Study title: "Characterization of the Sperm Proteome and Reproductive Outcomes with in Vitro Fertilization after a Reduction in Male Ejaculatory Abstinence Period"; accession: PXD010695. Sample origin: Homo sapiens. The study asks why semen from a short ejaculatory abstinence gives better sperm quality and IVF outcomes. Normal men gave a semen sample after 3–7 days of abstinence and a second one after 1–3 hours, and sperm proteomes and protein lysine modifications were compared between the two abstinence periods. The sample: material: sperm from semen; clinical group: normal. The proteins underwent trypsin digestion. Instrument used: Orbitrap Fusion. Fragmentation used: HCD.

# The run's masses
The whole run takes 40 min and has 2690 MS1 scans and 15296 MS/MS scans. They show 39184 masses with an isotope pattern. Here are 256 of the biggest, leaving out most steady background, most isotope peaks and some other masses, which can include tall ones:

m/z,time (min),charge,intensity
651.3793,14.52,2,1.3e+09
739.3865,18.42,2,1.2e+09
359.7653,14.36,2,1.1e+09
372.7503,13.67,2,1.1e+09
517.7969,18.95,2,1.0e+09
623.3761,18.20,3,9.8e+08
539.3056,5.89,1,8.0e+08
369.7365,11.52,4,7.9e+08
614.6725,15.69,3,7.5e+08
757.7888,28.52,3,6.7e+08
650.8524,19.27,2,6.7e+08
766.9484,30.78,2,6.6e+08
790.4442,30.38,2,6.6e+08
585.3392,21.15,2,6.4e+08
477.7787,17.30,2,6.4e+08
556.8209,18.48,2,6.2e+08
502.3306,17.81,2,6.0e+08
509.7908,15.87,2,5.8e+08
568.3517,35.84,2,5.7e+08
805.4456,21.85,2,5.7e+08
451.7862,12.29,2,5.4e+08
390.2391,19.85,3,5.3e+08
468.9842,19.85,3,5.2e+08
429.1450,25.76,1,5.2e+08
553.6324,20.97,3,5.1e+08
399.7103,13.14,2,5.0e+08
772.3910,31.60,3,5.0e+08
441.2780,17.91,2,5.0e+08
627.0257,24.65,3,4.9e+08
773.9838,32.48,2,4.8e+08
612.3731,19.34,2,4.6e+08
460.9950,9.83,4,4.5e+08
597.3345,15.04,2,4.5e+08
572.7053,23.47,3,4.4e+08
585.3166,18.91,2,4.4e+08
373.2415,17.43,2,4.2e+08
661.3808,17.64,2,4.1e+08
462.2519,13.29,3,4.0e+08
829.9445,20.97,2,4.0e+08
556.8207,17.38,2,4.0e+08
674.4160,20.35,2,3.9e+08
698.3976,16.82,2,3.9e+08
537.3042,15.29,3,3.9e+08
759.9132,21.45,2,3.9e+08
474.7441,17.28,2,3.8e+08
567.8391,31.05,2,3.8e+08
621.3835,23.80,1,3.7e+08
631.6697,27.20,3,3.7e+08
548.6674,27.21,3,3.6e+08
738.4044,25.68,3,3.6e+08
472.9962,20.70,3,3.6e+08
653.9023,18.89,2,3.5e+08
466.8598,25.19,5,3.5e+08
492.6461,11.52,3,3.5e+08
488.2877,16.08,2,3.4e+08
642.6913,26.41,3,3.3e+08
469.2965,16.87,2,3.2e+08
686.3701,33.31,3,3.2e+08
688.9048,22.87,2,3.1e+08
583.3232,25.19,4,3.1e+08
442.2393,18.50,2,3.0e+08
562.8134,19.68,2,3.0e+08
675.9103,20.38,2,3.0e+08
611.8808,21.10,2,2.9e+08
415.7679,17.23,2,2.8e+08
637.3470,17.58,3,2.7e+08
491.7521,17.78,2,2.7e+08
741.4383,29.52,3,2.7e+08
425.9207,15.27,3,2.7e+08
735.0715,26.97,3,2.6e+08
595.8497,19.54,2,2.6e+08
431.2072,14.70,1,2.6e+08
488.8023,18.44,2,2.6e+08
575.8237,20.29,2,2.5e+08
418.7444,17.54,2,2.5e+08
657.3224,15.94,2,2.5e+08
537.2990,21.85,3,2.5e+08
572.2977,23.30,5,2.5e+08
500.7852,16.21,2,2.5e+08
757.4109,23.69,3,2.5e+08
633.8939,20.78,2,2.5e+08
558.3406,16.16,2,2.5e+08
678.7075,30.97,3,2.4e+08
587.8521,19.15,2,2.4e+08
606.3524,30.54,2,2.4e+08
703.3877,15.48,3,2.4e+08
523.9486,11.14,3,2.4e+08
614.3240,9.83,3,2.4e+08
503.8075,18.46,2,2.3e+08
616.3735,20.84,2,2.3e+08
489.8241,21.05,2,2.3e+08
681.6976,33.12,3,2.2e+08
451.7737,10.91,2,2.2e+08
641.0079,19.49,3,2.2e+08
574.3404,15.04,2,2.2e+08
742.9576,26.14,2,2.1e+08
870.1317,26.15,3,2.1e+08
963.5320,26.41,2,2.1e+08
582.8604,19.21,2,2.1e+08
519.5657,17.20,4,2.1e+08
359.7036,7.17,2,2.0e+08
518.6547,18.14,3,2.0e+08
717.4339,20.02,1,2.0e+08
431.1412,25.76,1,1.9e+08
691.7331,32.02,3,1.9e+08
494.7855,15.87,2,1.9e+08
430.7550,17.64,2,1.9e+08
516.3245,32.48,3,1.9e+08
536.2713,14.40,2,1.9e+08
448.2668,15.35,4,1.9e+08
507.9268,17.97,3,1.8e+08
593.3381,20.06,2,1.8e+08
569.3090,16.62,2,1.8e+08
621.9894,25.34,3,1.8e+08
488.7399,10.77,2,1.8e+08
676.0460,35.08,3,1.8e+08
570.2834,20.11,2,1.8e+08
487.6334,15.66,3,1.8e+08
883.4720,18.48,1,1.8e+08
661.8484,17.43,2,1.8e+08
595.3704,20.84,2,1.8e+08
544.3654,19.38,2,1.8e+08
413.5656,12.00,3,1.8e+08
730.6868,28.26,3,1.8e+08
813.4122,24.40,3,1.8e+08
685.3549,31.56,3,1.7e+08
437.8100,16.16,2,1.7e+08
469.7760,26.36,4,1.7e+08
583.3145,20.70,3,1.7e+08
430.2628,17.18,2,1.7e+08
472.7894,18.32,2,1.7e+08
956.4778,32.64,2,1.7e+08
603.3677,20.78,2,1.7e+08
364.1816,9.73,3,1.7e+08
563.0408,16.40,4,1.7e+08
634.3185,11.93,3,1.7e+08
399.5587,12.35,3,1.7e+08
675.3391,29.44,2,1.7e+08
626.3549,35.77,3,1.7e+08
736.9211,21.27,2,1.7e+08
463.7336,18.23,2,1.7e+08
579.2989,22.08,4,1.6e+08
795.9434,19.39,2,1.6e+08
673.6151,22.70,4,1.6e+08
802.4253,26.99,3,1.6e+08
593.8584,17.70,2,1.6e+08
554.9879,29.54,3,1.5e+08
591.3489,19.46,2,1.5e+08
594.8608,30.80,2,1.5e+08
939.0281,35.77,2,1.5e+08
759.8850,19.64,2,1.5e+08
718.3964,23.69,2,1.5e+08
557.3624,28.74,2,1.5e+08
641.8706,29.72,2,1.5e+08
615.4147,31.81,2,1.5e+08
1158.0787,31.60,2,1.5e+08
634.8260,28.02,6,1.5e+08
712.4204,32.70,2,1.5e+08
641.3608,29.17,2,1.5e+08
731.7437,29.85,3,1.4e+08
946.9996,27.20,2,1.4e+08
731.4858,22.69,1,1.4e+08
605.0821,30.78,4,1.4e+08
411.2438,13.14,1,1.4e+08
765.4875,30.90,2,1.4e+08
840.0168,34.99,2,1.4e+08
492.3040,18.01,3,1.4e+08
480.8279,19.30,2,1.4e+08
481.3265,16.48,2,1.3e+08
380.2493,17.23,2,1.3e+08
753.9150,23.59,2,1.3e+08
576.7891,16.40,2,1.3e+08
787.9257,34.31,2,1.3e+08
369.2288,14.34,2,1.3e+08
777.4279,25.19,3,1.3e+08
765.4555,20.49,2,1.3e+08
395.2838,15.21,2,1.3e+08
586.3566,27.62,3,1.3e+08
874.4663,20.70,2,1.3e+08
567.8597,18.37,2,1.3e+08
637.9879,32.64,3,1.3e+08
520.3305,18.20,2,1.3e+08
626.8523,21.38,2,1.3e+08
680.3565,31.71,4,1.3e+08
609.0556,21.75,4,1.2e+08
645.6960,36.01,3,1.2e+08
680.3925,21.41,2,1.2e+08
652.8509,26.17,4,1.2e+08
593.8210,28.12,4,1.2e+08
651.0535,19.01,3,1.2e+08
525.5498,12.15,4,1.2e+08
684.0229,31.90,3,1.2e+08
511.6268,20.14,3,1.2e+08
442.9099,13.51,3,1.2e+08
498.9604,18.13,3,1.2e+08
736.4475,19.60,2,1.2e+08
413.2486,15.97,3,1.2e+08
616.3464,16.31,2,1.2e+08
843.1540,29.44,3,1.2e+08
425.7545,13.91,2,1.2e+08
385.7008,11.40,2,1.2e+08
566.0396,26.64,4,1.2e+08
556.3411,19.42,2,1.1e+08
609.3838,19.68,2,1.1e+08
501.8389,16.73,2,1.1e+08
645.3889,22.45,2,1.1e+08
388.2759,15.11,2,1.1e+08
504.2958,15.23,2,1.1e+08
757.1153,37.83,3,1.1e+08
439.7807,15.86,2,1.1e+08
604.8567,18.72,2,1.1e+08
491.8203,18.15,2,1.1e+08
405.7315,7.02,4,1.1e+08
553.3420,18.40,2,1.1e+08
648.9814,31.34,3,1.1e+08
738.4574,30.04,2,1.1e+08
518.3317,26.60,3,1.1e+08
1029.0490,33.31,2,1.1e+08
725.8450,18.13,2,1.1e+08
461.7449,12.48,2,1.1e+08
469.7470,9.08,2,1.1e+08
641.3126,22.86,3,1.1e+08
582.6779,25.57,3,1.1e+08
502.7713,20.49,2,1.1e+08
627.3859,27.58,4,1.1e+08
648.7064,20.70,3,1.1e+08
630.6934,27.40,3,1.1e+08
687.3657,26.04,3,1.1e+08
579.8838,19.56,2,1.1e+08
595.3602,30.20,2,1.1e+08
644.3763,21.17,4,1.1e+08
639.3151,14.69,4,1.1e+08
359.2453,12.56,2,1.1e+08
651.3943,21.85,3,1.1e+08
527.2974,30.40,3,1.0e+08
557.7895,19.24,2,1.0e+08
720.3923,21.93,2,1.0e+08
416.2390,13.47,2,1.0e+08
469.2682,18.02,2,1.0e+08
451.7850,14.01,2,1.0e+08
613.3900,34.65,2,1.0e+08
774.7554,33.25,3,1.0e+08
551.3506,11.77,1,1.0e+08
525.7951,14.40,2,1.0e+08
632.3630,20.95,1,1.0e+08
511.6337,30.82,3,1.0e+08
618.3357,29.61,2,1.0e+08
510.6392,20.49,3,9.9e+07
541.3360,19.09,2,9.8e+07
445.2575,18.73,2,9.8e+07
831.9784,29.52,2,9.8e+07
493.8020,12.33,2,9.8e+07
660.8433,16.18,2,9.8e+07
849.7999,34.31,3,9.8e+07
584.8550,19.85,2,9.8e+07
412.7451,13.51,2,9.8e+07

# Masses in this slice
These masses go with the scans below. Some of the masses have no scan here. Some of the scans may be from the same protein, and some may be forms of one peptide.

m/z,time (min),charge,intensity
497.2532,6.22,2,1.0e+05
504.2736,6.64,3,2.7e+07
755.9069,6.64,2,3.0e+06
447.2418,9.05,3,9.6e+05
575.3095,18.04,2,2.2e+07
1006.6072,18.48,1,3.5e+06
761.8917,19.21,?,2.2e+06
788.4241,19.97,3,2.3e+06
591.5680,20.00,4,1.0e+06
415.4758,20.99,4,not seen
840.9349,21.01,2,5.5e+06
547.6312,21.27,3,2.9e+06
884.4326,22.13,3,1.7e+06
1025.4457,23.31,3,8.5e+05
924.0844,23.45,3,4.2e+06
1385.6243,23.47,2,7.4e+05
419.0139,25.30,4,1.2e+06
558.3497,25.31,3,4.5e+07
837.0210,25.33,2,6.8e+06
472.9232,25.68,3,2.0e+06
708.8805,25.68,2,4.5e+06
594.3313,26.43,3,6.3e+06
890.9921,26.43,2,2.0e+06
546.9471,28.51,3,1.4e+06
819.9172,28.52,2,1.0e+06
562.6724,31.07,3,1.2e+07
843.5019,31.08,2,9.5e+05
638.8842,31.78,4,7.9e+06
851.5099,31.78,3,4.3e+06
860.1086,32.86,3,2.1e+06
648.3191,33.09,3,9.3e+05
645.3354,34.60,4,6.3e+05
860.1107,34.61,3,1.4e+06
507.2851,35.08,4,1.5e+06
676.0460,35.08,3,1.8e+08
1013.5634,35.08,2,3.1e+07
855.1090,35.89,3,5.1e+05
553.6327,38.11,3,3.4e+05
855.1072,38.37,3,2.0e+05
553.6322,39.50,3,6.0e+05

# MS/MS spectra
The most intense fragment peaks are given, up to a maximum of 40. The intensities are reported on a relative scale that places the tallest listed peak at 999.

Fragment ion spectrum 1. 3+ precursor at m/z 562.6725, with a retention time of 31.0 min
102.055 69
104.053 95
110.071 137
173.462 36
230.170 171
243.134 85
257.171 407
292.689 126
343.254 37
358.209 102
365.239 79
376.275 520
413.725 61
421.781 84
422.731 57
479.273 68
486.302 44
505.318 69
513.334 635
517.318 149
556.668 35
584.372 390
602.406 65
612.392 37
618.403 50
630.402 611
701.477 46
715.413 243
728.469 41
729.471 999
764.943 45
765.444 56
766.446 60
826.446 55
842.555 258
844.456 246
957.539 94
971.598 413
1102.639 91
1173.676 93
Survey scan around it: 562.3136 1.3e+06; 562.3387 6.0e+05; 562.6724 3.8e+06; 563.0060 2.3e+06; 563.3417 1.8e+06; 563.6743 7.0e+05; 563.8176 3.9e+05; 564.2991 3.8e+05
Best hit: (+229.16)-LSSLVIQ(+0.98)MAHK(+229.16)
ID confidence: near certain, 99%
Other possibilities: none close
Ions assigned: 104.05 M immonium | 110.07 H immonium | 230.17 intact tag | 243.13 int. IQ(+0.98) | 257.17 y2(2+) | 292.69 y3(2+) | 343.25 b1 | 358.21 y4(2+) | 376.28 y1 | 422.73 y5(2+) | 479.27 y6(2+) | 513.33 y2 | 517.32 b3 | 556.67 prec-H2O(3+) | 584.37 y3 | 602.41 a4 | 612.39 b4-H2O | 630.40 b4 | 701.48 a5 | 715.41 y4 | 729.47 b5 | 842.56 b6 | 844.46 y5 | 957.54 y6 | 971.60 b7 | 1102.64 b8 | 1173.68 b9

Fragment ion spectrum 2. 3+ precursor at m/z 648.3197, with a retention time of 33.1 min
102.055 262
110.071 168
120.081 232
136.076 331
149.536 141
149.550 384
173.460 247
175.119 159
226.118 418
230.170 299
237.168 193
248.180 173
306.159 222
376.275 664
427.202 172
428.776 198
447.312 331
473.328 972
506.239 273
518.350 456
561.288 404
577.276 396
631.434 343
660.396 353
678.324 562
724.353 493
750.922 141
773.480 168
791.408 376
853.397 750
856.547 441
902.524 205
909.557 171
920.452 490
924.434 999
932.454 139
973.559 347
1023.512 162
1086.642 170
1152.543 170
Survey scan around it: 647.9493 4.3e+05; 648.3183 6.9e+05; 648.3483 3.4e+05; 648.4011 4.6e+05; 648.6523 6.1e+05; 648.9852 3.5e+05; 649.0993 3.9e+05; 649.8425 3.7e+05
Best hit: (+229.16)-EMAYEAVELTAAEMR
ID confidence: near certain, 99%
Other possibilities: none close
Ions assigned: 102.06 E immonium | 136.08 Y immonium | 175.12 y1 | 230.17 intact tag | 306.16 y2 | 506.24 y4 | 561.29 b3 | 577.28 y5 | 678.32 y6 | 724.35 b4 | 791.41 y7 | 853.40 b5 | 920.45 y8 | 924.43 b6 | 1152.54 b8

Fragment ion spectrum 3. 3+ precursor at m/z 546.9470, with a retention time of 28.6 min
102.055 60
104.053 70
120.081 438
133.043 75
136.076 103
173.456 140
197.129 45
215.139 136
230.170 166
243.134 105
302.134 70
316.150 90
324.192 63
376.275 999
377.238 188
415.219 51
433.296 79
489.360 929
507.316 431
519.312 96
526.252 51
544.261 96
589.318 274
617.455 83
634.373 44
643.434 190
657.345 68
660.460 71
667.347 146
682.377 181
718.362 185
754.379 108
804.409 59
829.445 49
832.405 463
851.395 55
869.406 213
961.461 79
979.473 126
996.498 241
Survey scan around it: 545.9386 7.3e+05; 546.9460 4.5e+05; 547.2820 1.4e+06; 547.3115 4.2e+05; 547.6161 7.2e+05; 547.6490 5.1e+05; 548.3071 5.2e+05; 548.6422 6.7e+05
Best hit: EIVSDLIDSC(+57.02)MK(+229.16)
ID confidence: near certain, 99%
Other possibilities: none close
Ions assigned: 102.06 a1 | 104.05 M immonium | 133.04 C(cam) immonium | 215.14 a2 | 230.17 intact tag | 243.13 b2 | 302.13 int. VSD | 316.15 int. SDL | 324.19 b3-H2O | 376.28 y1 | 415.22 int. IVSD | 507.32 y2 | 526.25 b5-H2O | 544.26 b5 | 657.35 b6 | 667.35 y3 | 754.38 y4 | 851.40 y5-H2O | 869.41 y5

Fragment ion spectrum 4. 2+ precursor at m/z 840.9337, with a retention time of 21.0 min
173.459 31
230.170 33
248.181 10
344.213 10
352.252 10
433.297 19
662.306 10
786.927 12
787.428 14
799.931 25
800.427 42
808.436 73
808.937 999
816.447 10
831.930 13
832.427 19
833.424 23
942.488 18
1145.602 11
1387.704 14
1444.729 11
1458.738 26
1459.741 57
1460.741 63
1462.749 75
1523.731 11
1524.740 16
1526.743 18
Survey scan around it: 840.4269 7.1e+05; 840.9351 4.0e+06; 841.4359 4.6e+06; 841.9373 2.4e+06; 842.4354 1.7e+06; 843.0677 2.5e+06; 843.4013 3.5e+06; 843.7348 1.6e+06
Best hit: no confident match

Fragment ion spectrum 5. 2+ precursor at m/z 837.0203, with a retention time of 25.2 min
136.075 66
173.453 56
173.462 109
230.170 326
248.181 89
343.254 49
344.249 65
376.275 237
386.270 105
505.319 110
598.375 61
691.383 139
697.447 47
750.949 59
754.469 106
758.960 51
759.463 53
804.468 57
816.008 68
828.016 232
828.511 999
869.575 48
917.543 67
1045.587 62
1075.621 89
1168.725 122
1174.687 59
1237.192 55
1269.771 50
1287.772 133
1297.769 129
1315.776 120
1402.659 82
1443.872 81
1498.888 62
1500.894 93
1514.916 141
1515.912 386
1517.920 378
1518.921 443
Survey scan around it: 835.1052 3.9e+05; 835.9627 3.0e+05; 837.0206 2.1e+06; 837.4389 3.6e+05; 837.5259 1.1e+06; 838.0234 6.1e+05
Best hit: (+229.16)-RLVSALIGEEK(+229.16)
ID confidence: near certain, 99%
Other possibilities: none close
Ions assigned: 230.17 intact tag | 376.28 y1 | 386.27 b1 | 505.32 y2 | 691.38 y4 | 804.47 y5 | 828.02 prec-H2O(2+) | 828.51 prec-NH3(2+) | 869.58 b6 | 917.54 y6 | 1075.62 y8 | 1168.73 b9 | 1174.69 y9 | 1269.77 y10-H2O | 1287.77 y10 | 1297.77 b10
Probably mixed in: (+229.16)-IPSAVGYQPTLATDM(+15.99)GTMQER (3+), giving 598.38 b4 | 697.45 b5 | 754.47 b6 | 1045.59 b8

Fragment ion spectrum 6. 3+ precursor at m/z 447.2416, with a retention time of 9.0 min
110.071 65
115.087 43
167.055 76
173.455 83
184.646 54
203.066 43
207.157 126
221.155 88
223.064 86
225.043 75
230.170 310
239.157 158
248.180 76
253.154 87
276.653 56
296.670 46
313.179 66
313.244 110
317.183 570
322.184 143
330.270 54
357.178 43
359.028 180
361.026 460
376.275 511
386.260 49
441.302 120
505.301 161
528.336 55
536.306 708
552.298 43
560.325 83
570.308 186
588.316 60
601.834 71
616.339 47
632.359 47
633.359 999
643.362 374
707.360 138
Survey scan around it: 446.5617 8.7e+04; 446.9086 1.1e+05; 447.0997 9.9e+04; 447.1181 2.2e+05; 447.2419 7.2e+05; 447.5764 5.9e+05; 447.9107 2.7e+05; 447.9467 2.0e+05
Best hit: M(+15.99)K(+229.16)SDPC(+57.02)K(+229.16)
ID confidence: near certain, 98%
Other possibilities: none close
Ions assigned: 203.07 int. SD | 230.17 intact tag | 253.15 b2(2+) | 296.67 b3(2+) | 317.18 y3(2+) | 376.28 y1 | 441.30 b2-CH4SO | 505.30 b2 | 528.34 b3-CH4SO | 536.31 y2 | 560.33 int. K(+229.16)SD | 616.34 y3-NH3 | 633.36 y3 | 643.36 b4-CH4SO | 707.36 b4

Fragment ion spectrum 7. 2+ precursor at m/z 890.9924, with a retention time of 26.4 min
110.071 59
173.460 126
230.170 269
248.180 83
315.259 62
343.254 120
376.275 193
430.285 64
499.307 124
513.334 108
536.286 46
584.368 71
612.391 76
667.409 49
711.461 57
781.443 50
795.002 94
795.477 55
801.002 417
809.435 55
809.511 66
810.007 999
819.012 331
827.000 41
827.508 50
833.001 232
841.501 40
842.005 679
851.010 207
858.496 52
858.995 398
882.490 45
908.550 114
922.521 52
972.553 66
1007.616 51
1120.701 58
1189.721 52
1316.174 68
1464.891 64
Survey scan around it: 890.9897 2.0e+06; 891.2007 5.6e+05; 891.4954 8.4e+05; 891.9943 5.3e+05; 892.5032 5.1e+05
Against scan 1, the neutral mass is about 94.97 Da heavier. The peaks in common include that scan's b1, y1, y2 and y3.
Best hit: (+229.16)-LSS(+79.97)LVIQM(+15.99)AHK(+229.16)
ID confidence: very likely, 95%
Other possibilities: none close
Ions assigned: 110.07 H immonium | 230.17 intact tag | 315.26 a1 | 343.25 b1 | 376.28 y1 | 430.29 b2 | 499.31 b3-H3PO4 | 513.33 y2 | 584.37 y3 | 612.39 b4-H3PO4 | 667.41 y4-CH4SO | 711.46 b5-H3PO4 | 781.44 a5 | 809.44 b5 | 842.01 prec-H3PO4(2+) | 859.00 prec-CH4SO(2+) | 908.55 y6-CH4SO | 922.52 b6 | 972.55 y6 | 1007.62 y7-CH4SO | 1120.70 y8-CH4SO

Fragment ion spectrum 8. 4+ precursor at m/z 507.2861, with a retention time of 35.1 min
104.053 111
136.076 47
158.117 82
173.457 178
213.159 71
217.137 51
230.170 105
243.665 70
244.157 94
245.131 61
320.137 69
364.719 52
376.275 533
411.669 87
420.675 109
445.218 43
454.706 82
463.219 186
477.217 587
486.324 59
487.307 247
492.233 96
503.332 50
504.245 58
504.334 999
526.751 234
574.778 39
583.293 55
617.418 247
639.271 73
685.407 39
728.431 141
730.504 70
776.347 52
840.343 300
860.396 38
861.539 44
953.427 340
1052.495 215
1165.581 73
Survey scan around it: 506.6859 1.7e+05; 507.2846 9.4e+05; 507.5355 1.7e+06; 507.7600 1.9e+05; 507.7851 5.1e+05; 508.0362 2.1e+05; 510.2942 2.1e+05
Best hit: (+229.16)-M(+15.99)DM(+15.99)SNIVLMLIQK(+229.16)
ID confidence: near certain, 99%
Other possibilities: none close
Ions assigned: 104.05 M immonium | 213.16 int. IV | 217.14 int. LM-CO | 230.17 intact tag | 244.16 y2-NH3(2+) | 245.13 int. LM | 376.28 y1 | 486.32 y2-H2O | 487.31 y2-NH3 | 492.23 b2 | 504.33 y2 | 617.42 y3 | 639.27 b3 | 730.50 y4 | 776.35 b5-CH4SO | 840.34 b5 | 861.54 y5 | 953.43 b6 | 1052.50 b7 | 1165.58 b8

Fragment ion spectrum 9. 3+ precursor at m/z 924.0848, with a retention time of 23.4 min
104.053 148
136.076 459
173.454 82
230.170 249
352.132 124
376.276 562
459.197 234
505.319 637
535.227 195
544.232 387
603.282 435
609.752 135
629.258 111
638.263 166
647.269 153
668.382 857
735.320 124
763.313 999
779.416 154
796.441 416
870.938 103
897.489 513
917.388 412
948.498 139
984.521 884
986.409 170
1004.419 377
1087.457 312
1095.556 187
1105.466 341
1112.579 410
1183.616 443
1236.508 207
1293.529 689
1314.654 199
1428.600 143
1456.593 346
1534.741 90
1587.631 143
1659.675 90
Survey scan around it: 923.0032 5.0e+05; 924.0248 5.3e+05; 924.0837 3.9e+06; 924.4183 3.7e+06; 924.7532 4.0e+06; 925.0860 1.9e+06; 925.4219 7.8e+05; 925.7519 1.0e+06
Best hit: (+229.16)-EEDC(+57.02)PGSTMGYMAQSTQYEK(+229.16)
ID confidence: near certain, 99%
Other possibilities: none close
Ions assigned: 104.05 M immonium | 136.08 Y immonium | 230.17 intact tag | 352.13 int. MGY | 376.28 y1 | 505.32 y2 | 603.28 b3 | 668.38 y3 | 735.32 a4 | 763.31 b4 | 779.42 y4-NH3 | 796.44 y4 | 897.49 y5 | 917.39 b6 | 984.52 y6 | 986.41 b7-H2O | 1004.42 b7 | 1087.46 b8-H2O | 1095.56 y7-NH3 | 1105.47 b8 | 1112.58 y7 | 1183.62 y8 | 1236.51 b9 | 1293.53 b10 | 1314.65 y9 | 1428.60 a11 | 1456.59 b11 | 1534.74 y11 | 1587.63 b12

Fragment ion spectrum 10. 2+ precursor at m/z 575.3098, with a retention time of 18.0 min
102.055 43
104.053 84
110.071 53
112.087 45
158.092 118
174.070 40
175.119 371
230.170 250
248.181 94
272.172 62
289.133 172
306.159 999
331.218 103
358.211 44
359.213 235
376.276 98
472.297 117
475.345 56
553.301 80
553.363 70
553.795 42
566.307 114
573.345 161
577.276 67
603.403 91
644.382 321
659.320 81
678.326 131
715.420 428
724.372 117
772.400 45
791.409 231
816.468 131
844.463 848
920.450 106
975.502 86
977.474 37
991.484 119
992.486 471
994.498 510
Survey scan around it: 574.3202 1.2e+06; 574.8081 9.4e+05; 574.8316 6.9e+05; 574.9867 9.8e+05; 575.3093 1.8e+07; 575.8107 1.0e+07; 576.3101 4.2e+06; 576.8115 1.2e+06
Relative to scan 2, the neutral mass is about 793.33 Da lighter. Recurring here: scan 2's y1, y2, y5, y6 and y7. Moved by the same mass: scan 2's b8 to 359.21 (b1 here).
Best hit: (+229.16)-ELTAAEMR
ID confidence: near certain, 99%
Other possibilities: none close
Ions assigned: 102.06 E immonium | 104.05 M immonium | 112.09 R-NH3 immonium | 158.09 y1-NH3 | 175.12 y1 | 230.17 intact tag | 289.13 y2-NH3 | 306.16 y2 | 331.22 a1 | 359.21 b1 | 472.30 b2 | 566.31 prec-H2O(2+) | 573.35 b3 | 577.28 y5 | 644.38 b4 | 678.33 y6 | 715.42 b5 | 791.41 y7 | 816.47 a6 | 844.46 b6 | 975.50 b7

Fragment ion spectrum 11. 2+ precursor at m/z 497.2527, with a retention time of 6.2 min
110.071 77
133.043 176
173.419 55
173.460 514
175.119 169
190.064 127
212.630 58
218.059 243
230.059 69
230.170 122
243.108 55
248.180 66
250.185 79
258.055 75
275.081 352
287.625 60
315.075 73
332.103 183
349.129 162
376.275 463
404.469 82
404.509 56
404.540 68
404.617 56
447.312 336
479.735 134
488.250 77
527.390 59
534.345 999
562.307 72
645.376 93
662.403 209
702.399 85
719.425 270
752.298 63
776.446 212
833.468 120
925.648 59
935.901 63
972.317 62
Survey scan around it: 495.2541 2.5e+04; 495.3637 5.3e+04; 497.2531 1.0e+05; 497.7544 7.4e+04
Best hit: C(+57.02)GGGQSAK(+229.16)
ID confidence: near certain, 99%
Other possibilities: none close
Ions assigned: 133.04 a1 | 190.06 a2 | 218.06 b2 | 230.17 intact tag | 243.11 int. GGQ | 275.08 b3 | 332.10 b4 | 376.28 y1 | 447.31 y2 | 488.25 prec-H2O(2+) | 534.35 y3 | 645.38 y4-NH3 | 662.40 y4 | 702.40 y5-NH3 | 719.43 y5 | 776.45 y6 | 833.47 y7

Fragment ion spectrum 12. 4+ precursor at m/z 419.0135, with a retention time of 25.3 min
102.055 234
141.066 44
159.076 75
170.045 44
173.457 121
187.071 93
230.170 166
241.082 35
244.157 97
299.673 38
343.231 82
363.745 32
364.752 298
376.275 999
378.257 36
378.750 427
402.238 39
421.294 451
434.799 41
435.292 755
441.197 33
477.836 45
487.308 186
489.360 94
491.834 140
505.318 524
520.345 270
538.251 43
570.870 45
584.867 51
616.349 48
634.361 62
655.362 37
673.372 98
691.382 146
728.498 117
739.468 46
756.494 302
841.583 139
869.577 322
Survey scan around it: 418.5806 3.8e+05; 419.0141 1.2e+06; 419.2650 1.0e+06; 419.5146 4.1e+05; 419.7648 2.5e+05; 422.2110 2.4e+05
Same neutral mass as scan 5, at another charge and at about the same time. Recurring here: scan 5's b6, y1, y2 and y4.
Best hit: (+229.16)-RLVSALIGEEK(+229.16)
ID confidence: near certain, 99%
Other possibilities: none close
Ions assigned: 102.06 E immonium | 141.07 int. SA-H2O | 159.08 int. SA | 187.07 int. GE | 230.17 intact tag | 244.16 y2-H2O(2+) | 343.23 b4(2+) | 376.28 y1 | 378.75 b5(2+) | 435.29 b6(2+) | 487.31 y2-H2O | 491.83 b7(2+) | 505.32 y2 | 520.35 b8(2+) | 584.87 b9(2+) | 616.35 y3-H2O | 634.36 y3 | 673.37 y4-H2O | 691.38 y4 | 728.50 a5 | 739.47 b5-NH3 | 756.49 b5 | 841.58 a6 | 869.58 b6

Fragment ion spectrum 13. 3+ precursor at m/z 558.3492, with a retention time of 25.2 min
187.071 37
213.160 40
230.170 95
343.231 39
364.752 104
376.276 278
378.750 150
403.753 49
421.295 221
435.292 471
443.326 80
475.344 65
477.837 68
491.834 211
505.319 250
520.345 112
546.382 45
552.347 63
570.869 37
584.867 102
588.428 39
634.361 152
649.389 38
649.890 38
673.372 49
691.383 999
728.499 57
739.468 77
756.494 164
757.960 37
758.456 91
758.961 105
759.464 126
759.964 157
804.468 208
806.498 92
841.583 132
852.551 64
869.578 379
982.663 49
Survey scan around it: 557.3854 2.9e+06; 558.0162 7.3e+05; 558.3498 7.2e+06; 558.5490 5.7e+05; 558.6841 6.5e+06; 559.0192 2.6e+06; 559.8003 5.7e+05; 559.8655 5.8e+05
The same neutral mass as scan 5, at another charge and at about the same time. Shared peaks include that scan's b6, y1, y2, y4 and y5.
Best hit: (+229.16)-RLVSALIGEEK(+229.16)
ID confidence: near certain, 99%
Other possibilities: none close
Ions assigned: 187.07 int. GE | 213.16 int. LV | 230.17 intact tag | 343.23 b4(2+) | 376.28 y1 | 378.75 b5(2+) | 435.29 b6(2+) | 491.83 b7(2+) | 505.32 y2 | 520.35 b8(2+) | 552.35 prec-H2O(3+) | 584.87 b9(2+) | 634.36 y3 | 649.39 b10(2+) | 649.89 b10(2+) M+1 | 673.37 y4-H2O | 691.38 y4 | 728.50 a5 | 739.47 b5-NH3 | 756.49 b5 | 804.47 y5 | 841.58 a6 | 852.55 b6-NH3 | 869.58 b6 | 982.66 b7

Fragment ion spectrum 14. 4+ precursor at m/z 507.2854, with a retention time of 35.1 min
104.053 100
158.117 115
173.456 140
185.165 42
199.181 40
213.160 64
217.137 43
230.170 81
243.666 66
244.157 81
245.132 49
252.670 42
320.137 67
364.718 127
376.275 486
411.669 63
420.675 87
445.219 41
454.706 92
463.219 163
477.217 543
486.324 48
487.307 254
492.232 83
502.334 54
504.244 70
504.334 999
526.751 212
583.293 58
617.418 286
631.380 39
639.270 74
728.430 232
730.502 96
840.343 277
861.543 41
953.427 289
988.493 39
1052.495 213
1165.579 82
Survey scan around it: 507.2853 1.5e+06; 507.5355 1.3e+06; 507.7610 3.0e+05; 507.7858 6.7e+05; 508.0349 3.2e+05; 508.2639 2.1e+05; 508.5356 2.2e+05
Same precursor as scan 8 and at about the same time. Recurring here: that scan's b6, b7, b8, y1, y2, y3, y4 and y5.
Best hit: (+229.16)-M(+15.99)DM(+15.99)SNIVLMLIQK(+229.16)
ID confidence: near certain, 99%
Other possibilities: none close
Ions assigned: 104.05 M immonium | 185.17 int. IV-CO | 213.16 int. IV | 217.14 int. LM-CO | 230.17 intact tag | 244.16 y2-NH3(2+) | 245.13 int. LM | 252.67 y2(2+) | 376.28 y1 | 486.32 y2-H2O | 487.31 y2-NH3 | 492.23 b2 | 504.33 y2 | 617.42 y3 | 639.27 b3 | 730.50 y4 | 840.34 b5 | 861.54 y5 | 953.43 b6 | 988.49 b7-CH4SO | 1052.50 b7 | 1165.58 b8

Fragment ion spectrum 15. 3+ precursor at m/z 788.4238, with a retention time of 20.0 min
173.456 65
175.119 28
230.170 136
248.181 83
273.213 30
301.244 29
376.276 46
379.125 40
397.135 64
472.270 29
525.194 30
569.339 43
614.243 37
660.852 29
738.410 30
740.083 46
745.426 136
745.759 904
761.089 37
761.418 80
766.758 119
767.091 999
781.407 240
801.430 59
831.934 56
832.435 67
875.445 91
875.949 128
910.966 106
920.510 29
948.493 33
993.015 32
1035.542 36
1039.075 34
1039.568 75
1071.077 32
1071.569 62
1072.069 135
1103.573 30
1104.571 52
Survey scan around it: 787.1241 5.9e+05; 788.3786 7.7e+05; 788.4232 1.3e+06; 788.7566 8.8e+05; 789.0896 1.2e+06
Best hit: (+229.16)-NQSLEFSTM(+15.99)K(+229.16)AEM(+15.99)K(+229.16)
ID confidence: very likely, 90%
Other possibilities: none close
Ions assigned: 230.17 intact tag | 376.28 y1 | 472.27 b2 | 767.09 prec-CH4SO(3+) | 801.43 b5 | 948.49 b6 | 1035.54 b7

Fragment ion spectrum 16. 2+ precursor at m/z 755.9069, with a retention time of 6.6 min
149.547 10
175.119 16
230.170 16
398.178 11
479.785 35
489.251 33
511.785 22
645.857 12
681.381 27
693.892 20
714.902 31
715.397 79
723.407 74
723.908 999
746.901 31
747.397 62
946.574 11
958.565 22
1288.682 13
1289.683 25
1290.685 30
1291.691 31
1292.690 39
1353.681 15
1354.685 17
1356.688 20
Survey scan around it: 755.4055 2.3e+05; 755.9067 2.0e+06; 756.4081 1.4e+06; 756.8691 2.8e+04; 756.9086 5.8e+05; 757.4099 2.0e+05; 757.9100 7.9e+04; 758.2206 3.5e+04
Best hit: (+229.16)-SGDK(+229.16)QM(+15.99)SQR
ID confidence: very likely, 90%
Other possibilities: none close
Ions assigned: 175.12 y1 | 230.17 intact tag | 479.79 y6-CH4SO(2+) | 489.25 b3 | 511.79 y6(2+) | 723.91 prec-CH4SO(2+) | 746.90 prec-H2O(2+) | 747.40 prec-NH3(2+) | 958.57 y6-CH4SO

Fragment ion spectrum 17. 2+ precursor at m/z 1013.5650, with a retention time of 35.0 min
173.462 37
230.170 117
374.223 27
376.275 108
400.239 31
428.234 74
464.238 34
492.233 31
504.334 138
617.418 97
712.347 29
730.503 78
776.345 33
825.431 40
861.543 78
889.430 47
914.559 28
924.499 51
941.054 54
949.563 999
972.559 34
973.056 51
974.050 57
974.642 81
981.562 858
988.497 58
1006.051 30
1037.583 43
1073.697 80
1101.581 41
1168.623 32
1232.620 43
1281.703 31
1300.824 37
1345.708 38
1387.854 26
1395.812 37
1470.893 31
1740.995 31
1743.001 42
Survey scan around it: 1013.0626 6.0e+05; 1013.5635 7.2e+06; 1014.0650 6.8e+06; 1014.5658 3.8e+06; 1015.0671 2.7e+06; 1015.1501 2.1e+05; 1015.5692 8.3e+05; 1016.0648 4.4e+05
The same neutral mass as scan 8, at another charge and at about the same time. Shared peaks include scan 8's b2, y1, y2, y3, y4 and y5.
Best hit: (+229.16)-M(+15.99)DM(+15.99)SNIVLMLIQK(+229.16)
ID confidence: near certain, 99%
Other possibilities: none close
Ions assigned: 230.17 intact tag | 376.28 y1 | 428.23 b2-CH4SO | 464.24 a2 | 492.23 b2 | 504.33 y2 | 617.42 y3 | 730.50 y4 | 776.35 b5-CH4SO | 861.54 y5 | 889.43 b6-CH4SO | 981.56 prec-CH4SO(2+) | 988.50 b7-CH4SO | 1073.70 y7 | 1101.58 b8-CH4SO | 1232.62 b9-CH4SO | 1300.82 y9 | 1345.71 b10-CH4SO | 1387.85 y10 | 1470.89 y11-CH4SO

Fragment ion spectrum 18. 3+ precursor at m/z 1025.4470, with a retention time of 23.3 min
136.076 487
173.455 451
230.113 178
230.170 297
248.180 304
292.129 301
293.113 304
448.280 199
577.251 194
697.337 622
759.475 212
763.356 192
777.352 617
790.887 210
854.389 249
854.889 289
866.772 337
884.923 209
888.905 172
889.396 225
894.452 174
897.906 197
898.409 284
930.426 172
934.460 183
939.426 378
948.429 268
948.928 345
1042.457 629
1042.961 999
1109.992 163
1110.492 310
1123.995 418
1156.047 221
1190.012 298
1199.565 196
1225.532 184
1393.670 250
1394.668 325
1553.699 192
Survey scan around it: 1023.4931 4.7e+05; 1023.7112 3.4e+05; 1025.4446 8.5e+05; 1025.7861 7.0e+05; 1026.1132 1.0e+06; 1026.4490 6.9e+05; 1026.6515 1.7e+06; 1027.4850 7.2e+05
Best hit: (+229.16)-GK(+229.16)DTC(+57.02)EEDC(+57.02)PGSTMGYMAQSTQY
ID confidence: very likely, 90%
Other possibilities: none close
Ions assigned: 136.08 Y immonium | 230.11 int. TQ | 230.17 intact tag | 292.13 y2-H2O | 293.11 y2-NH3 | 697.34 b8(2+) | 759.48 b3 | 777.35 b9(2+) | 854.39 b11(2+) | 854.89 b11(2+) M+1 | 888.91 b12-H2O(2+) | 889.40 b12-NH3(2+) | 897.91 b12(2+) | 898.41 b12(2+) M+1 | 939.43 b13-H2O(2+) | 948.43 b13(2+) | 948.93 b13(2+) M+1 | 1042.46 b15(2+) | 1042.96 b15(2+) M+1 | 1124.00 b16(2+) | 1393.67 b8 | 1394.67 b8 M+1 | 1553.70 b9

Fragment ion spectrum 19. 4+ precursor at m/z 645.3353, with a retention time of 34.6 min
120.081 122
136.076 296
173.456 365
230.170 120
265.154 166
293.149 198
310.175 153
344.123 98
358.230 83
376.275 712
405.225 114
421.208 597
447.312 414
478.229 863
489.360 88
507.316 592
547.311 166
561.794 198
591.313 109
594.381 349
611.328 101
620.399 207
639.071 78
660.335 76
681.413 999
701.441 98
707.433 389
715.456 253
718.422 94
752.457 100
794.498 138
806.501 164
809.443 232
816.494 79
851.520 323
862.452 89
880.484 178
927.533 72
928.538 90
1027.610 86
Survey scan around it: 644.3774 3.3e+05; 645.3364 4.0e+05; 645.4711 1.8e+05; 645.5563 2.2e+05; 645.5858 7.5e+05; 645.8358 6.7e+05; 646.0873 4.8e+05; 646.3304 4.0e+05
Best hit: (+229.16)-GLM(+15.99)VYANQVASDMM(+15.99)VSLMK(+229.16)
ID confidence: toss-up, 45%
Other possibilities: (+229.16)-GLM(+15.99)VYANQVASDM(+15.99)MVSLMK(+229.16) (toss-up, 45%)
Same sequence; the site is what is uncertain.
Ions assigned (best match): 136.08 Y immonium | 230.17 intact tag | 376.28 y1 | 507.32 y2 | 547.31 b3 | 620.40 y3 | 707.43 y4 | 806.50 y5 | 809.44 b5 | 880.48 b6

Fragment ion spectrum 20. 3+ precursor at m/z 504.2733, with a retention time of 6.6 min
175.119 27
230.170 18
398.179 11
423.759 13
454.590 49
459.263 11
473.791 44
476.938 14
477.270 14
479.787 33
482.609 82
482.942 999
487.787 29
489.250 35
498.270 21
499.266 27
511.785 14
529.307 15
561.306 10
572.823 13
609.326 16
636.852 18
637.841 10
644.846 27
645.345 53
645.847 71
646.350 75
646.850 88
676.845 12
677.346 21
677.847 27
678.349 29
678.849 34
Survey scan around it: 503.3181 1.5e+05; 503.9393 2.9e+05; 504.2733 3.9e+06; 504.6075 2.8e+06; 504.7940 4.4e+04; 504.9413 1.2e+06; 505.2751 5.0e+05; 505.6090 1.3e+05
The same neutral mass as scan 16, at another charge and at about the same time. Recurring here: scan 16's b3, y1 and y6(2+).
Best hit: (+229.16)-SGDK(+229.16)QM(+15.99)SQR
ID confidence: very likely, 90%
Other possibilities: none close
Ions assigned: 175.12 y1 | 230.17 intact tag | 423.76 b4(2+) | 479.79 y6-CH4SO(2+) | 482.94 prec-CH4SO(3+) | 487.79 b5(2+) | 489.25 b3 | 498.27 prec-H2O(3+) | 511.79 y6(2+) | 561.31 b6(2+)

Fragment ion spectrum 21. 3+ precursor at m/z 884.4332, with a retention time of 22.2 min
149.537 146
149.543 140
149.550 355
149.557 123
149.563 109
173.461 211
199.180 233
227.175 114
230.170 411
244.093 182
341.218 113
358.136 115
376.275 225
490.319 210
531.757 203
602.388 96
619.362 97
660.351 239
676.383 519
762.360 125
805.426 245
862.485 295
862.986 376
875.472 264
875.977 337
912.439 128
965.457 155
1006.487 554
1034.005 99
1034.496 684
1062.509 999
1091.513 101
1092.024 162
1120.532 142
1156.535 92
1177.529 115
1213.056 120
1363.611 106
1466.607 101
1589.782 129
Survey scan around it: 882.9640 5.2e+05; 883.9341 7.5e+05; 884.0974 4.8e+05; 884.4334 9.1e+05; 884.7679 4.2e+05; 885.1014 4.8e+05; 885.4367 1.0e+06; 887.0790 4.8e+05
Best hit: LLNENPFK(+229.16)C(+57.02)EDPC(+57.02)EGENK(+229.16)
ID confidence: near certain, 99%
Other possibilities: none close
Ions assigned: 199.18 a2 | 227.18 b2 | 230.17 intact tag | 244.09 int. NE | 341.22 b3 | 358.14 int. NEN | 376.28 y1 | 490.32 y2 | 531.76 y7(2+) | 602.39 int. PFK(+229.16) | 619.36 y3 | 676.38 y4 | 762.36 int. K(+229.16)C(+57.02)ED | 805.43 y5 | 912.44 y11(2+) | 965.46 y6 | 1006.49 int. PFK(+229.16)C(+57.02)ED | 1034.50 y13(2+) | 1062.51 y7 | 1091.51 y14(2+) | 1092.02 y14(2+) M+1 | 1177.53 y8 | 1213.06 y16(2+) | 1466.61 y10 | 1589.78 b11

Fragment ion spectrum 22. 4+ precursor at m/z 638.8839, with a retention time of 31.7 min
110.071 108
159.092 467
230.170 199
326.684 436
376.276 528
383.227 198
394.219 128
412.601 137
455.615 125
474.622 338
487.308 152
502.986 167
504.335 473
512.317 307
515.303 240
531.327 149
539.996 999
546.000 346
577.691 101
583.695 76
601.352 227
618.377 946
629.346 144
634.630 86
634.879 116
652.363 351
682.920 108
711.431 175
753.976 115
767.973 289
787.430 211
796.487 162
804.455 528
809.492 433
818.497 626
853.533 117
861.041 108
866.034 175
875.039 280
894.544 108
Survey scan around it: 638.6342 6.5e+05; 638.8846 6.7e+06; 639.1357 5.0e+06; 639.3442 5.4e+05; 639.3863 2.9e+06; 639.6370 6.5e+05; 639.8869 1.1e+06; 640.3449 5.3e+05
Best hit: (+229.16)-VGEHILK(+229.16)EGLTIWNQK(+229.16)
ID confidence: near certain, 99%
Other possibilities: none close
Ions assigned: 110.07 H immonium | 159.09 W immonium | 230.17 intact tag | 326.68 b4(2+) | 376.28 y1 | 383.23 b5(2+) | 394.22 y4-NH3(2+) | 412.60 b7(3+) | 455.62 b8(3+) | 474.62 b9(3+) | 487.31 a3 | 504.34 y2 | 512.32 b10(3+) | 515.30 b3 | 546.00 b11(3+) | 583.70 b12(3+) | 601.35 y3-NH3 | 618.38 y3 | 634.63 prec-NH3(4+) | 634.88 prec-NH3(4+) M+1 | 652.36 b4 | 682.92 b8(2+) | 711.43 b9(2+) | 767.97 b10(2+) | 787.43 y4-NH3 | 804.46 y4 | 809.49 b11-H2O(2+) | 818.50 b11(2+) | 866.03 b12-H2O(2+) | 875.04 b12(2+) | 894.54 y11(2+)

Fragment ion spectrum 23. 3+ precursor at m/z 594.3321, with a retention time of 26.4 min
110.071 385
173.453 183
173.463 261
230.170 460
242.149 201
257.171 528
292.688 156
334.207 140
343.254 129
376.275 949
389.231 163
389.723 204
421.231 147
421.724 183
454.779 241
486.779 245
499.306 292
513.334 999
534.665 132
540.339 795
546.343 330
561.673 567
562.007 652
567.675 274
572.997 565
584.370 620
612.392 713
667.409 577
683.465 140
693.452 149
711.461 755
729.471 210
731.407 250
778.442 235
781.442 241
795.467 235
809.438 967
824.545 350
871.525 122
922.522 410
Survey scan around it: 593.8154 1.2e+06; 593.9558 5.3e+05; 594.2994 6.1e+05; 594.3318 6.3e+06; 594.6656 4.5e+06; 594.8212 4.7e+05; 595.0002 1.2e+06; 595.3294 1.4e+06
The same neutral mass as scan 7, in a different charge state and at about the same time. The peaks in common include that scan's b1, b5, b6, y1, y2 and y3.
Best hit: (+229.16)-LSS(+79.97)LVIQM(+15.99)AHK(+229.16)
ID confidence: toss-up, 55%
Other possibilities: (+229.16)-LS(+79.97)SLVIQM(+15.99)AHK(+229.16) (toss-up, 45%)
Same sequence; the site is what is uncertain.
Ions assigned (best match): 110.07 H immonium | 230.17 intact tag | 242.15 int. IQ | 257.17 y2(2+) | 292.69 y3(2+) | 343.25 b1 | 376.28 y1 | 421.72 y5-NH3(2+) | 454.78 y6-CH4SO(2+) | 486.78 y6(2+) | 499.31 b3-H3PO4 | 513.33 y2 | 561.67 prec-H3PO4(3+) | 562.01 prec-H3PO4(3+) M+1 | 573.00 prec-CH4SO(3+) | 584.37 y3 | 612.39 b4-H3PO4 | 667.41 y4-CH4SO | 711.46 b5-H3PO4 | 731.41 y4 | 781.44 a5 | 795.47 y5-CH4SO | 809.44 b5 | 824.55 b6-H3PO4 | 922.52 b6

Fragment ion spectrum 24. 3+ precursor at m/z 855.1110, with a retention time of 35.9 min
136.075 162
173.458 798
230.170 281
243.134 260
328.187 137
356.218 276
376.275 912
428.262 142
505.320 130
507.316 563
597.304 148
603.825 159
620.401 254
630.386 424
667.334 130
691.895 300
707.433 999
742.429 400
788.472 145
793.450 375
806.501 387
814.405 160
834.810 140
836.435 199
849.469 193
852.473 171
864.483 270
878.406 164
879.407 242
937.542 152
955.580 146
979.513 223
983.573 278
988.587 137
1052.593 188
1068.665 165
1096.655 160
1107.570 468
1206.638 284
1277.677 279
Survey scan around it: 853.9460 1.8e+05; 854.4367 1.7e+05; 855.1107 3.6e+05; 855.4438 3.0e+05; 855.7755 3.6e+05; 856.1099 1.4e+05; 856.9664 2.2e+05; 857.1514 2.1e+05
Best hit: (+229.16)-GLMVYAN(+0.98)QVASDM(+15.99)MVSLMK(+229.16)
ID confidence: very likely, 90%
Other possibilities: (+229.16)-GLMVYAN(+0.98)QVASDMM(+15.99)VSLMK(+229.16) (long shot, 5%)
Same sequence; the site is what is uncertain.
Ions assigned (best match): 136.08 Y immonium | 230.17 intact tag | 376.28 y1 | 507.32 y2 | 620.40 y3 | 630.39 b4 | 707.43 y4 | 793.45 b5 | 806.50 y5 | 864.48 b6 | 937.54 y6 | 979.51 b7 | 1107.57 b8 | 1206.64 b9 | 1277.68 b10

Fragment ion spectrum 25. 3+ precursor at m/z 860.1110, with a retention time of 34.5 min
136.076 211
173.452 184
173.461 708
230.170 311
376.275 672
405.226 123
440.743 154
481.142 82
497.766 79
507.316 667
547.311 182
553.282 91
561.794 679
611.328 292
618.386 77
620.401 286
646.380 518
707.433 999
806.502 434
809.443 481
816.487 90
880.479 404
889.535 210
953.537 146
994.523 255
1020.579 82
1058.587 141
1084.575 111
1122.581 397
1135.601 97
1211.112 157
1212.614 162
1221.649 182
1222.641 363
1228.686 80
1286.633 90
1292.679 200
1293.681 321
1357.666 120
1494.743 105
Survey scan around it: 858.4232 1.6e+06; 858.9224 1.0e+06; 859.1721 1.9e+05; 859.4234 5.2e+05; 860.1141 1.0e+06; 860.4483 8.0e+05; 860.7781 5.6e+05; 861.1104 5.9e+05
Relative to scan 24, this peptide measures about 15.00 Da heavier. Shared peaks include scan 24's y1, y2, y3, y4 and y5. Moved by the same mass: that scan's b7 to 994.52, b8 to 1122.58, b9 to 1221.65, b10 to 1292.68.
Best hit: (+229.16)-GLM(+15.99)VYANQVASDMM(+15.99)VSLMK(+229.16)
ID confidence: very likely, 95%
Other possibilities: (+229.16)-GLM(+15.99)VYANQVASDM(+15.99)MVSLMK(+229.16) (long shot, 5%)
Same sequence; the site is what is uncertain.
Ions assigned (best match): 136.08 Y immonium | 230.17 intact tag | 376.28 y1 | 481.14 int. SDMM(+15.99) | 507.32 y2 | 547.31 b3 | 618.39 a4 | 620.40 y3 | 646.38 b4 | 707.43 y4 | 806.50 y5 | 809.44 b5 | 816.49 b6-CH4SO | 880.48 b6 | 889.54 y6-CH4SO | 953.54 y6 | 994.52 b7 | 1020.58 y7-CH4SO | 1058.59 b8-CH4SO | 1084.58 y7 | 1122.58 b8 | 1135.60 y8-CH4SO | 1221.65 b9 | 1222.64 y9-CH4SO | 1228.69 b10-CH4SO | 1286.63 y9 | 1292.68 b10 | 1293.68 y10-CH4SO | 1357.67 y10 | 1494.74 b12

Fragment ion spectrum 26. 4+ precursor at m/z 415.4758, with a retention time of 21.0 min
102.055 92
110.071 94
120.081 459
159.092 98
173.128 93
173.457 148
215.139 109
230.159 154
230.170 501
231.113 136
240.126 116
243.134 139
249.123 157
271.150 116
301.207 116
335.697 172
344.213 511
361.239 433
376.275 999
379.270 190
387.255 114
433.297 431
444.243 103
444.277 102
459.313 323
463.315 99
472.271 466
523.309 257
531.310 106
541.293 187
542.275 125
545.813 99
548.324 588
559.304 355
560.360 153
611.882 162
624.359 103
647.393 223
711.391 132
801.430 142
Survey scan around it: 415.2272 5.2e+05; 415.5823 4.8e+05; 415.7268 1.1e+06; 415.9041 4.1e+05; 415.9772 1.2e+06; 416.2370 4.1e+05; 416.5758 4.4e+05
Compared with scan 15, this peptide measures about 704.38 Da lighter. Recurring here: that scan's b2, b5 and y1.
Best hit: (+229.16)-NQSLEFSTM(+15.99)K(+229.16)
ID confidence: near certain, 99%
Other possibilities: none close
Ions assigned: 102.06 E immonium | 120.08 F immonium | 215.14 int. LE-CO | 230.17 intact tag | 243.13 int. LE | 344.21 b1 | 376.28 y1 | 444.28 a2 | 459.31 y2-CH4SO | 472.27 b2 | 523.31 y2 | 531.31 a3 | 541.29 b3-H2O | 542.28 b3-NH3 | 559.30 b3 | 560.36 y3-CH4SO | 624.36 y3 | 647.39 y4-CH4SO | 711.39 y4 | 801.43 b5

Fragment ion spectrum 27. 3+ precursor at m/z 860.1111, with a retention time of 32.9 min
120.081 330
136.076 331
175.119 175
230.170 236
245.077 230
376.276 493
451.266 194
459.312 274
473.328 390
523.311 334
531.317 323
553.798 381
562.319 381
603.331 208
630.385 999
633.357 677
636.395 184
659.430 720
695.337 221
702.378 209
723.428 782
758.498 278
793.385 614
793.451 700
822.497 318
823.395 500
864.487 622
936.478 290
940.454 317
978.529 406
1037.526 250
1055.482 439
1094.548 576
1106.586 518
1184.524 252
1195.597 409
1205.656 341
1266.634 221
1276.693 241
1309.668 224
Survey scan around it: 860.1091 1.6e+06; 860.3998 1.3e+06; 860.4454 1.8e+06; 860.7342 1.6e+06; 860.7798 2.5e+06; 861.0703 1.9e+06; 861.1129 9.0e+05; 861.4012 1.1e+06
Compared with scan 24, this peptide measures about 15.00 Da heavier. The peaks in common include scan 24's b4, b5, b6 and y1.
Best hit: (+229.16)-GLMVYANQVASDMM(+15.99)VSLM(+15.99)K(+229.16)
ID confidence: toss-up, 55%
Other possibilities: (+229.16)-GLMVYANQVASDM(+15.99)MVSLM(+15.99)K(+229.16) (toss-up, 45%)
Same sequence; the site is what is uncertain.
Ions assigned (best match): 136.08 Y immonium | 230.17 intact tag | 376.28 y1 | 459.31 y2-CH4SO | 523.31 y2 | 531.32 b3 | 630.39 b4 | 636.40 y3 | 659.43 y4-CH4SO | 723.43 y4 | 758.50 y5-CH4SO | 793.45 b5 | 822.50 y5 | 864.49 b6 | 978.53 b7 | 1106.59 b8 | 1205.66 b9 | 1276.69 b10 | 1309.67 y10-CH4SO
Probably mixed in: (+229.16)-NAFAC(+57.02)FDEEATGTIQEDYLR (3+), giving 175.12 y1 | 451.27 y3 | 562.32 b3 | 633.36 b4 | 695.34 y5 | 793.39 b5 | 823.40 y6 | 936.48 y7 | 940.45 b6 | 1037.53 y8 | 1055.48 b7 | 1094.55 y9 | 1184.52 b8 | 1195.60 y10 | 1266.63 y11

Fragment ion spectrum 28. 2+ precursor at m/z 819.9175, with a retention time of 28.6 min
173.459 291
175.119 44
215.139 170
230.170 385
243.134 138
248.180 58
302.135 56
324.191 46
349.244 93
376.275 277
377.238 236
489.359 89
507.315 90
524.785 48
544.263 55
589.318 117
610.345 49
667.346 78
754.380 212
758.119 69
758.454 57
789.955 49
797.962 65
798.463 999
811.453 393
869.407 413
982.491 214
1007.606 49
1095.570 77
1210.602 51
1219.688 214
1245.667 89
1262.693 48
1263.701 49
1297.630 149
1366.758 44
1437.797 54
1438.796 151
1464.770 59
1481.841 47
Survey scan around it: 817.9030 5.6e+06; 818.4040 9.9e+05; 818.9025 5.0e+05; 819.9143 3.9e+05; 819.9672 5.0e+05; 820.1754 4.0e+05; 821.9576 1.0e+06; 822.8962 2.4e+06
The same neutral mass as scan 3, at another charge and at about the same time. Recurring here: that scan's b2, b5, y1, y2, y3, y4 and y5.
Best hit: EIVSDLIDSC(+57.02)MK(+229.16)
ID confidence: near certain, 99%
Other possibilities: none close
Ions assigned: 215.14 a2 | 230.17 intact tag | 243.13 b2 | 302.14 int. VSD | 324.19 b3-H2O | 376.28 y1 | 507.32 y2 | 544.26 b5 | 667.35 y3 | 754.38 y4 | 869.41 y5 | 982.49 y6 | 1095.57 y7 | 1210.60 y8 | 1297.63 y9

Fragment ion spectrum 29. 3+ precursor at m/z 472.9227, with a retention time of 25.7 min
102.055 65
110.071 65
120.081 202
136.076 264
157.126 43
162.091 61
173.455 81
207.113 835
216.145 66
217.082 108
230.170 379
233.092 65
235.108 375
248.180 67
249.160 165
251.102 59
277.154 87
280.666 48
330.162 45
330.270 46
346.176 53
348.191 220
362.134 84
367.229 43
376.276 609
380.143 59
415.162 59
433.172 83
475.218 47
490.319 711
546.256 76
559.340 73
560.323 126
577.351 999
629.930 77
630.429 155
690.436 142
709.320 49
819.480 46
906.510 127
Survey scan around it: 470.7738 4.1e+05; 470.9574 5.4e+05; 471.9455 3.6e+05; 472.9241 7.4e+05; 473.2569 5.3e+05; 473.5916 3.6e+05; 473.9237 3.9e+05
Best hit: SFLYSELSNK(+229.16)
ID confidence: near certain, 99%
Other possibilities: none close
Ions assigned: 102.06 E immonium | 120.08 F immonium | 136.08 Y immonium | 207.11 a2 | 217.08 int. SE | 230.17 intact tag | 233.09 int. YS-H2O | 235.11 b2 | 249.16 int. LY-CO | 251.10 int. YS | 277.15 int. LY | 280.67 y3-NH3(2+) | 348.19 b3 | 362.13 int. YSE-H2O | 376.28 y1 | 380.14 int. YSE | 490.32 y2 | 559.34 y3-H2O | 560.32 y3-NH3 | 577.35 y3 | 690.44 y4 | 709.32 b6-H2O | 819.48 y5 | 906.51 y6

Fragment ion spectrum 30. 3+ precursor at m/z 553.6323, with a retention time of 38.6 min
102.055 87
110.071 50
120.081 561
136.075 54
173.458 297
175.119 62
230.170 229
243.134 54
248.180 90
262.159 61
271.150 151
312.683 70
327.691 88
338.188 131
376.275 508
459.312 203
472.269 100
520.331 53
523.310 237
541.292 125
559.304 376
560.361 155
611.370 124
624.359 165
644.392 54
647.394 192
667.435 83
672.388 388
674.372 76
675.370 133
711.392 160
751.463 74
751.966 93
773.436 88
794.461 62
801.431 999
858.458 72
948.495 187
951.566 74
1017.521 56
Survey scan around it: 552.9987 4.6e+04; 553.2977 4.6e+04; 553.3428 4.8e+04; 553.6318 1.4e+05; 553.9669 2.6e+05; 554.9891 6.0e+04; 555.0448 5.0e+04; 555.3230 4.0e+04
The same neutral mass as scan 26, in a different charge state, but 18 min later. Recurring here: scan 26's b2, b3, b5, y1, y2, y3 and y4.
Best hit: (+229.16)-NQSLEFSTM(+15.99)K(+229.16)
ID confidence: near certain, 99%
Other possibilities: none close
Ions assigned: 102.06 E immonium | 120.08 F immonium | 230.17 intact tag | 243.13 int. LE | 262.16 y2(2+) | 312.68 y3(2+) | 376.28 y1 | 459.31 y2-CH4SO | 472.27 b2 | 523.31 y2 | 541.29 b3-H2O | 559.30 b3 | 560.36 y3-CH4SO | 624.36 y3 | 644.39 a4 | 647.39 y4-CH4SO | 672.39 b4 | 711.39 y4 | 773.44 a5 | 794.46 y5-CH4SO | 801.43 b5 | 858.46 y5 | 948.50 b6 | 1017.52 b7-H2O

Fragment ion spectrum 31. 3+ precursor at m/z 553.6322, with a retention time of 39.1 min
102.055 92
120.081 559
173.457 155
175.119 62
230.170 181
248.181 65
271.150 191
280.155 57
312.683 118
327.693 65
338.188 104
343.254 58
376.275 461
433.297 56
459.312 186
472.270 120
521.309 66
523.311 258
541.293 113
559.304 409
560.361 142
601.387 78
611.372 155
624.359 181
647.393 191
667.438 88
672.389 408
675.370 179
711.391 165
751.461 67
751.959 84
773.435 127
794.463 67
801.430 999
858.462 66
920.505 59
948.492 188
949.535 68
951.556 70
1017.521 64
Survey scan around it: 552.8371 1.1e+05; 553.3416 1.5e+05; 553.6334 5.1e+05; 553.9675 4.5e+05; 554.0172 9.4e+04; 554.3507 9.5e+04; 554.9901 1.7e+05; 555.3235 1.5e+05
Same precursor as scan 30. Recurring here: scan 30's b5, b6, y1, y2, y3, y3(2+), y4 and y5.
Best hit: (+229.16)-NQSLEFSTM(+15.99)K(+229.16)
ID confidence: near certain, 99%
Other possibilities: none close
Ions assigned: 102.06 E immonium | 120.08 F immonium | 230.17 intact tag | 312.68 y3(2+) | 376.28 y1 | 459.31 y2-CH4SO | 472.27 b2 | 523.31 y2 | 541.29 b3-H2O | 559.30 b3 | 560.36 y3-CH4SO | 624.36 y3 | 647.39 y4-CH4SO | 672.39 b4 | 711.39 y4 | 773.44 a5 | 794.46 y5-CH4SO | 801.43 b5 | 858.46 y5 | 920.51 a6 | 948.49 b6 | 1017.52 b7-H2O

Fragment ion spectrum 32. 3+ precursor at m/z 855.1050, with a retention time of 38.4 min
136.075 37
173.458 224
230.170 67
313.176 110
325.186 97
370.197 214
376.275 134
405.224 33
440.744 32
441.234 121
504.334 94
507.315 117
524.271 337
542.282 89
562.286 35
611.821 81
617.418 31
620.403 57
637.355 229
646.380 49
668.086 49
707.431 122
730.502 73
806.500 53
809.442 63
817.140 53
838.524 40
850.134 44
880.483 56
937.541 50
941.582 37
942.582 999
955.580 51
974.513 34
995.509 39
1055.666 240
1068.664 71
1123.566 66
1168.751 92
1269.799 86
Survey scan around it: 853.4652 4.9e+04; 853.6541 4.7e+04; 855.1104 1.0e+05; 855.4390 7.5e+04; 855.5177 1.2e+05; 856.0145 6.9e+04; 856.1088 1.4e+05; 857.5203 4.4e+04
The same precursor as scan 24, but 2 min later. A modification may sit on another residue here, which would move the fragments between the two sites. Recurring here: scan 24's y1, y2, y3, y4, y5 and y6.
Best hit: (+229.16)-GLM(+15.99)VYAN(+0.98)QVASDMMVSLMK(+229.16)
ID confidence: near certain, 98%
Other possibilities: none close
Ions assigned: 136.08 Y immonium | 230.17 intact tag | 376.28 y1 | 507.32 y2 | 620.40 y3 | 646.38 b4 | 707.43 y4 | 806.50 y5 | 809.44 b5 | 880.48 b6 | 937.54 y6 | 995.51 b7 | 1123.57 b8

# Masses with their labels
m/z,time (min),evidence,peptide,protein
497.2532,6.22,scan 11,C(+57.02)GGGQSAK(+229.16),AKAP4
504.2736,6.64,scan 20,(+229.16)-SGDK(+229.16)QM(+15.99)SQR,AKAP4
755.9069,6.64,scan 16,(+229.16)-SGDK(+229.16)QM(+15.99)SQR,AKAP4
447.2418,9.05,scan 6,M(+15.99)K(+229.16)SDPC(+57.02)K(+229.16),AKAP4
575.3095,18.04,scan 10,(+229.16)-ELTAAEMR,AKAP4
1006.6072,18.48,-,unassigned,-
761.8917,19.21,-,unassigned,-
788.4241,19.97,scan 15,(+229.16)-NQSLEFSTM(+15.99)K(+229.16)AEM(+15.99)K(+229.16),AKAP4
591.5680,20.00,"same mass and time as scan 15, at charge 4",(+229.16)-NQSLEFSTM(+15.99)K(+229.16)AEM(+15.99)K(+229.16),AKAP4
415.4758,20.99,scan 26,(+229.16)-NQSLEFSTM(+15.99)K(+229.16),AKAP4
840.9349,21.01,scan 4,unassigned,-
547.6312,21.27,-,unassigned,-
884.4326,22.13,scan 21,LLNENPFK(+229.16)C(+57.02)EDPC(+57.02)EGENK(+229.16),AKAP4
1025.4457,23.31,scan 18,(+229.16)-GK(+229.16)DTC(+57.02)EEDC(+57.02)PGSTMGYMAQSTQY,AKAP4
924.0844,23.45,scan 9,(+229.16)-EEDC(+57.02)PGSTMGYMAQSTQYEK(+229.16),AKAP4
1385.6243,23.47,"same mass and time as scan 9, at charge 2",(+229.16)-EEDC(+57.02)PGSTMGYMAQSTQYEK(+229.16),AKAP4
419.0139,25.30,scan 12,(+229.16)-RLVSALIGEEK(+229.16),AKAP4
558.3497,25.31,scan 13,(+229.16)-RLVSALIGEEK(+229.16),AKAP4
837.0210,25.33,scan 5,(+229.16)-RLVSALIGEEK(+229.16),AKAP4
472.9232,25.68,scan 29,SFLYSELSNK(+229.16),AKAP4
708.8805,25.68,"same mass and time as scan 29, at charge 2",SFLYSELSNK(+229.16),AKAP4
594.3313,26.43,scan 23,(+229.16)-LSS(+79.97)LVIQM(+15.99)AHK(+229.16) (site uncertain),AKAP4
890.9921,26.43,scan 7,(+229.16)-LSS(+79.97)LVIQM(+15.99)AHK(+229.16),AKAP4
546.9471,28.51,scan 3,EIVSDLIDSC(+57.02)MK(+229.16),AKAP4
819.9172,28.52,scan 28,EIVSDLIDSC(+57.02)MK(+229.16),AKAP4
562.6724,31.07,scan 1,(+229.16)-LSSLVIQ(+0.98)MAHK(+229.16),AKAP4
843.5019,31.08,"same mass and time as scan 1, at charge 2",(+229.16)-LSSLVIQ(+0.98)MAHK(+229.16),AKAP4
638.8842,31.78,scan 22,(+229.16)-VGEHILK(+229.16)EGLTIWNQK(+229.16),AKAP4
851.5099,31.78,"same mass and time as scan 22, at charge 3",(+229.16)-VGEHILK(+229.16)EGLTIWNQK(+229.16),AKAP4
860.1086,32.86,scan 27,(+229.16)-GLMVYANQVASDMM(+15.99)VSLM(+15.99)K(+229.16) (site uncertain),AKAP4
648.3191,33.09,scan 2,(+229.16)-EMAYEAVELTAAEMR,AKAP4
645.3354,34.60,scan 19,(+229.16)-GLM(+15.99)VYANQVASDMM(+15.99)VSLMK(+229.16) (site uncertain),AKAP4
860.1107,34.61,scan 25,(+229.16)-GLM(+15.99)VYANQVASDMM(+15.99)VSLMK(+229.16) (site uncertain),AKAP4
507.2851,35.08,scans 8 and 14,(+229.16)-M(+15.99)DM(+15.99)SNIVLMLIQK(+229.16),AKAP4
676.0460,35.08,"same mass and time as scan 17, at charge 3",(+229.16)-M(+15.99)DM(+15.99)SNIVLMLIQK(+229.16),AKAP4
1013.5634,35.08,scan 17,(+229.16)-M(+15.99)DM(+15.99)SNIVLMLIQK(+229.16),AKAP4
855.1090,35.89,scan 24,(+229.16)-GLMVYAN(+0.98)QVASDM(+15.99)MVSLMK(+229.16) (site uncertain),AKAP4
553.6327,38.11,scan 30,(+229.16)-NQSLEFSTM(+15.99)K(+229.16),AKAP4
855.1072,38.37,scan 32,(+229.16)-GLM(+15.99)VYAN(+0.98)QVASDMMVSLMK(+229.16),AKAP4
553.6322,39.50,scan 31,(+229.16)-NQSLEFSTM(+15.99)K(+229.16),AKAP4

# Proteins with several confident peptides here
- Scans 1, 2, 3, 5, 6, 7, 8, 9, 10, 11, 12, 13, 14, 15, 16, 17, 18, 19, 20, 21, 22, 23, 24, 25, 26, 27, 28, 29, 30, 31 and 32: 17 peptides of A-kinase anchor protein 4 (AKAP4, Q5JQC9). These scans cover residues 224-234, 273-287, 300-309, 312-320, 332-350, 377-388, 429-439, 462-475, 482-488, 496-511, 562-594 and 624-654 of its 854 residues.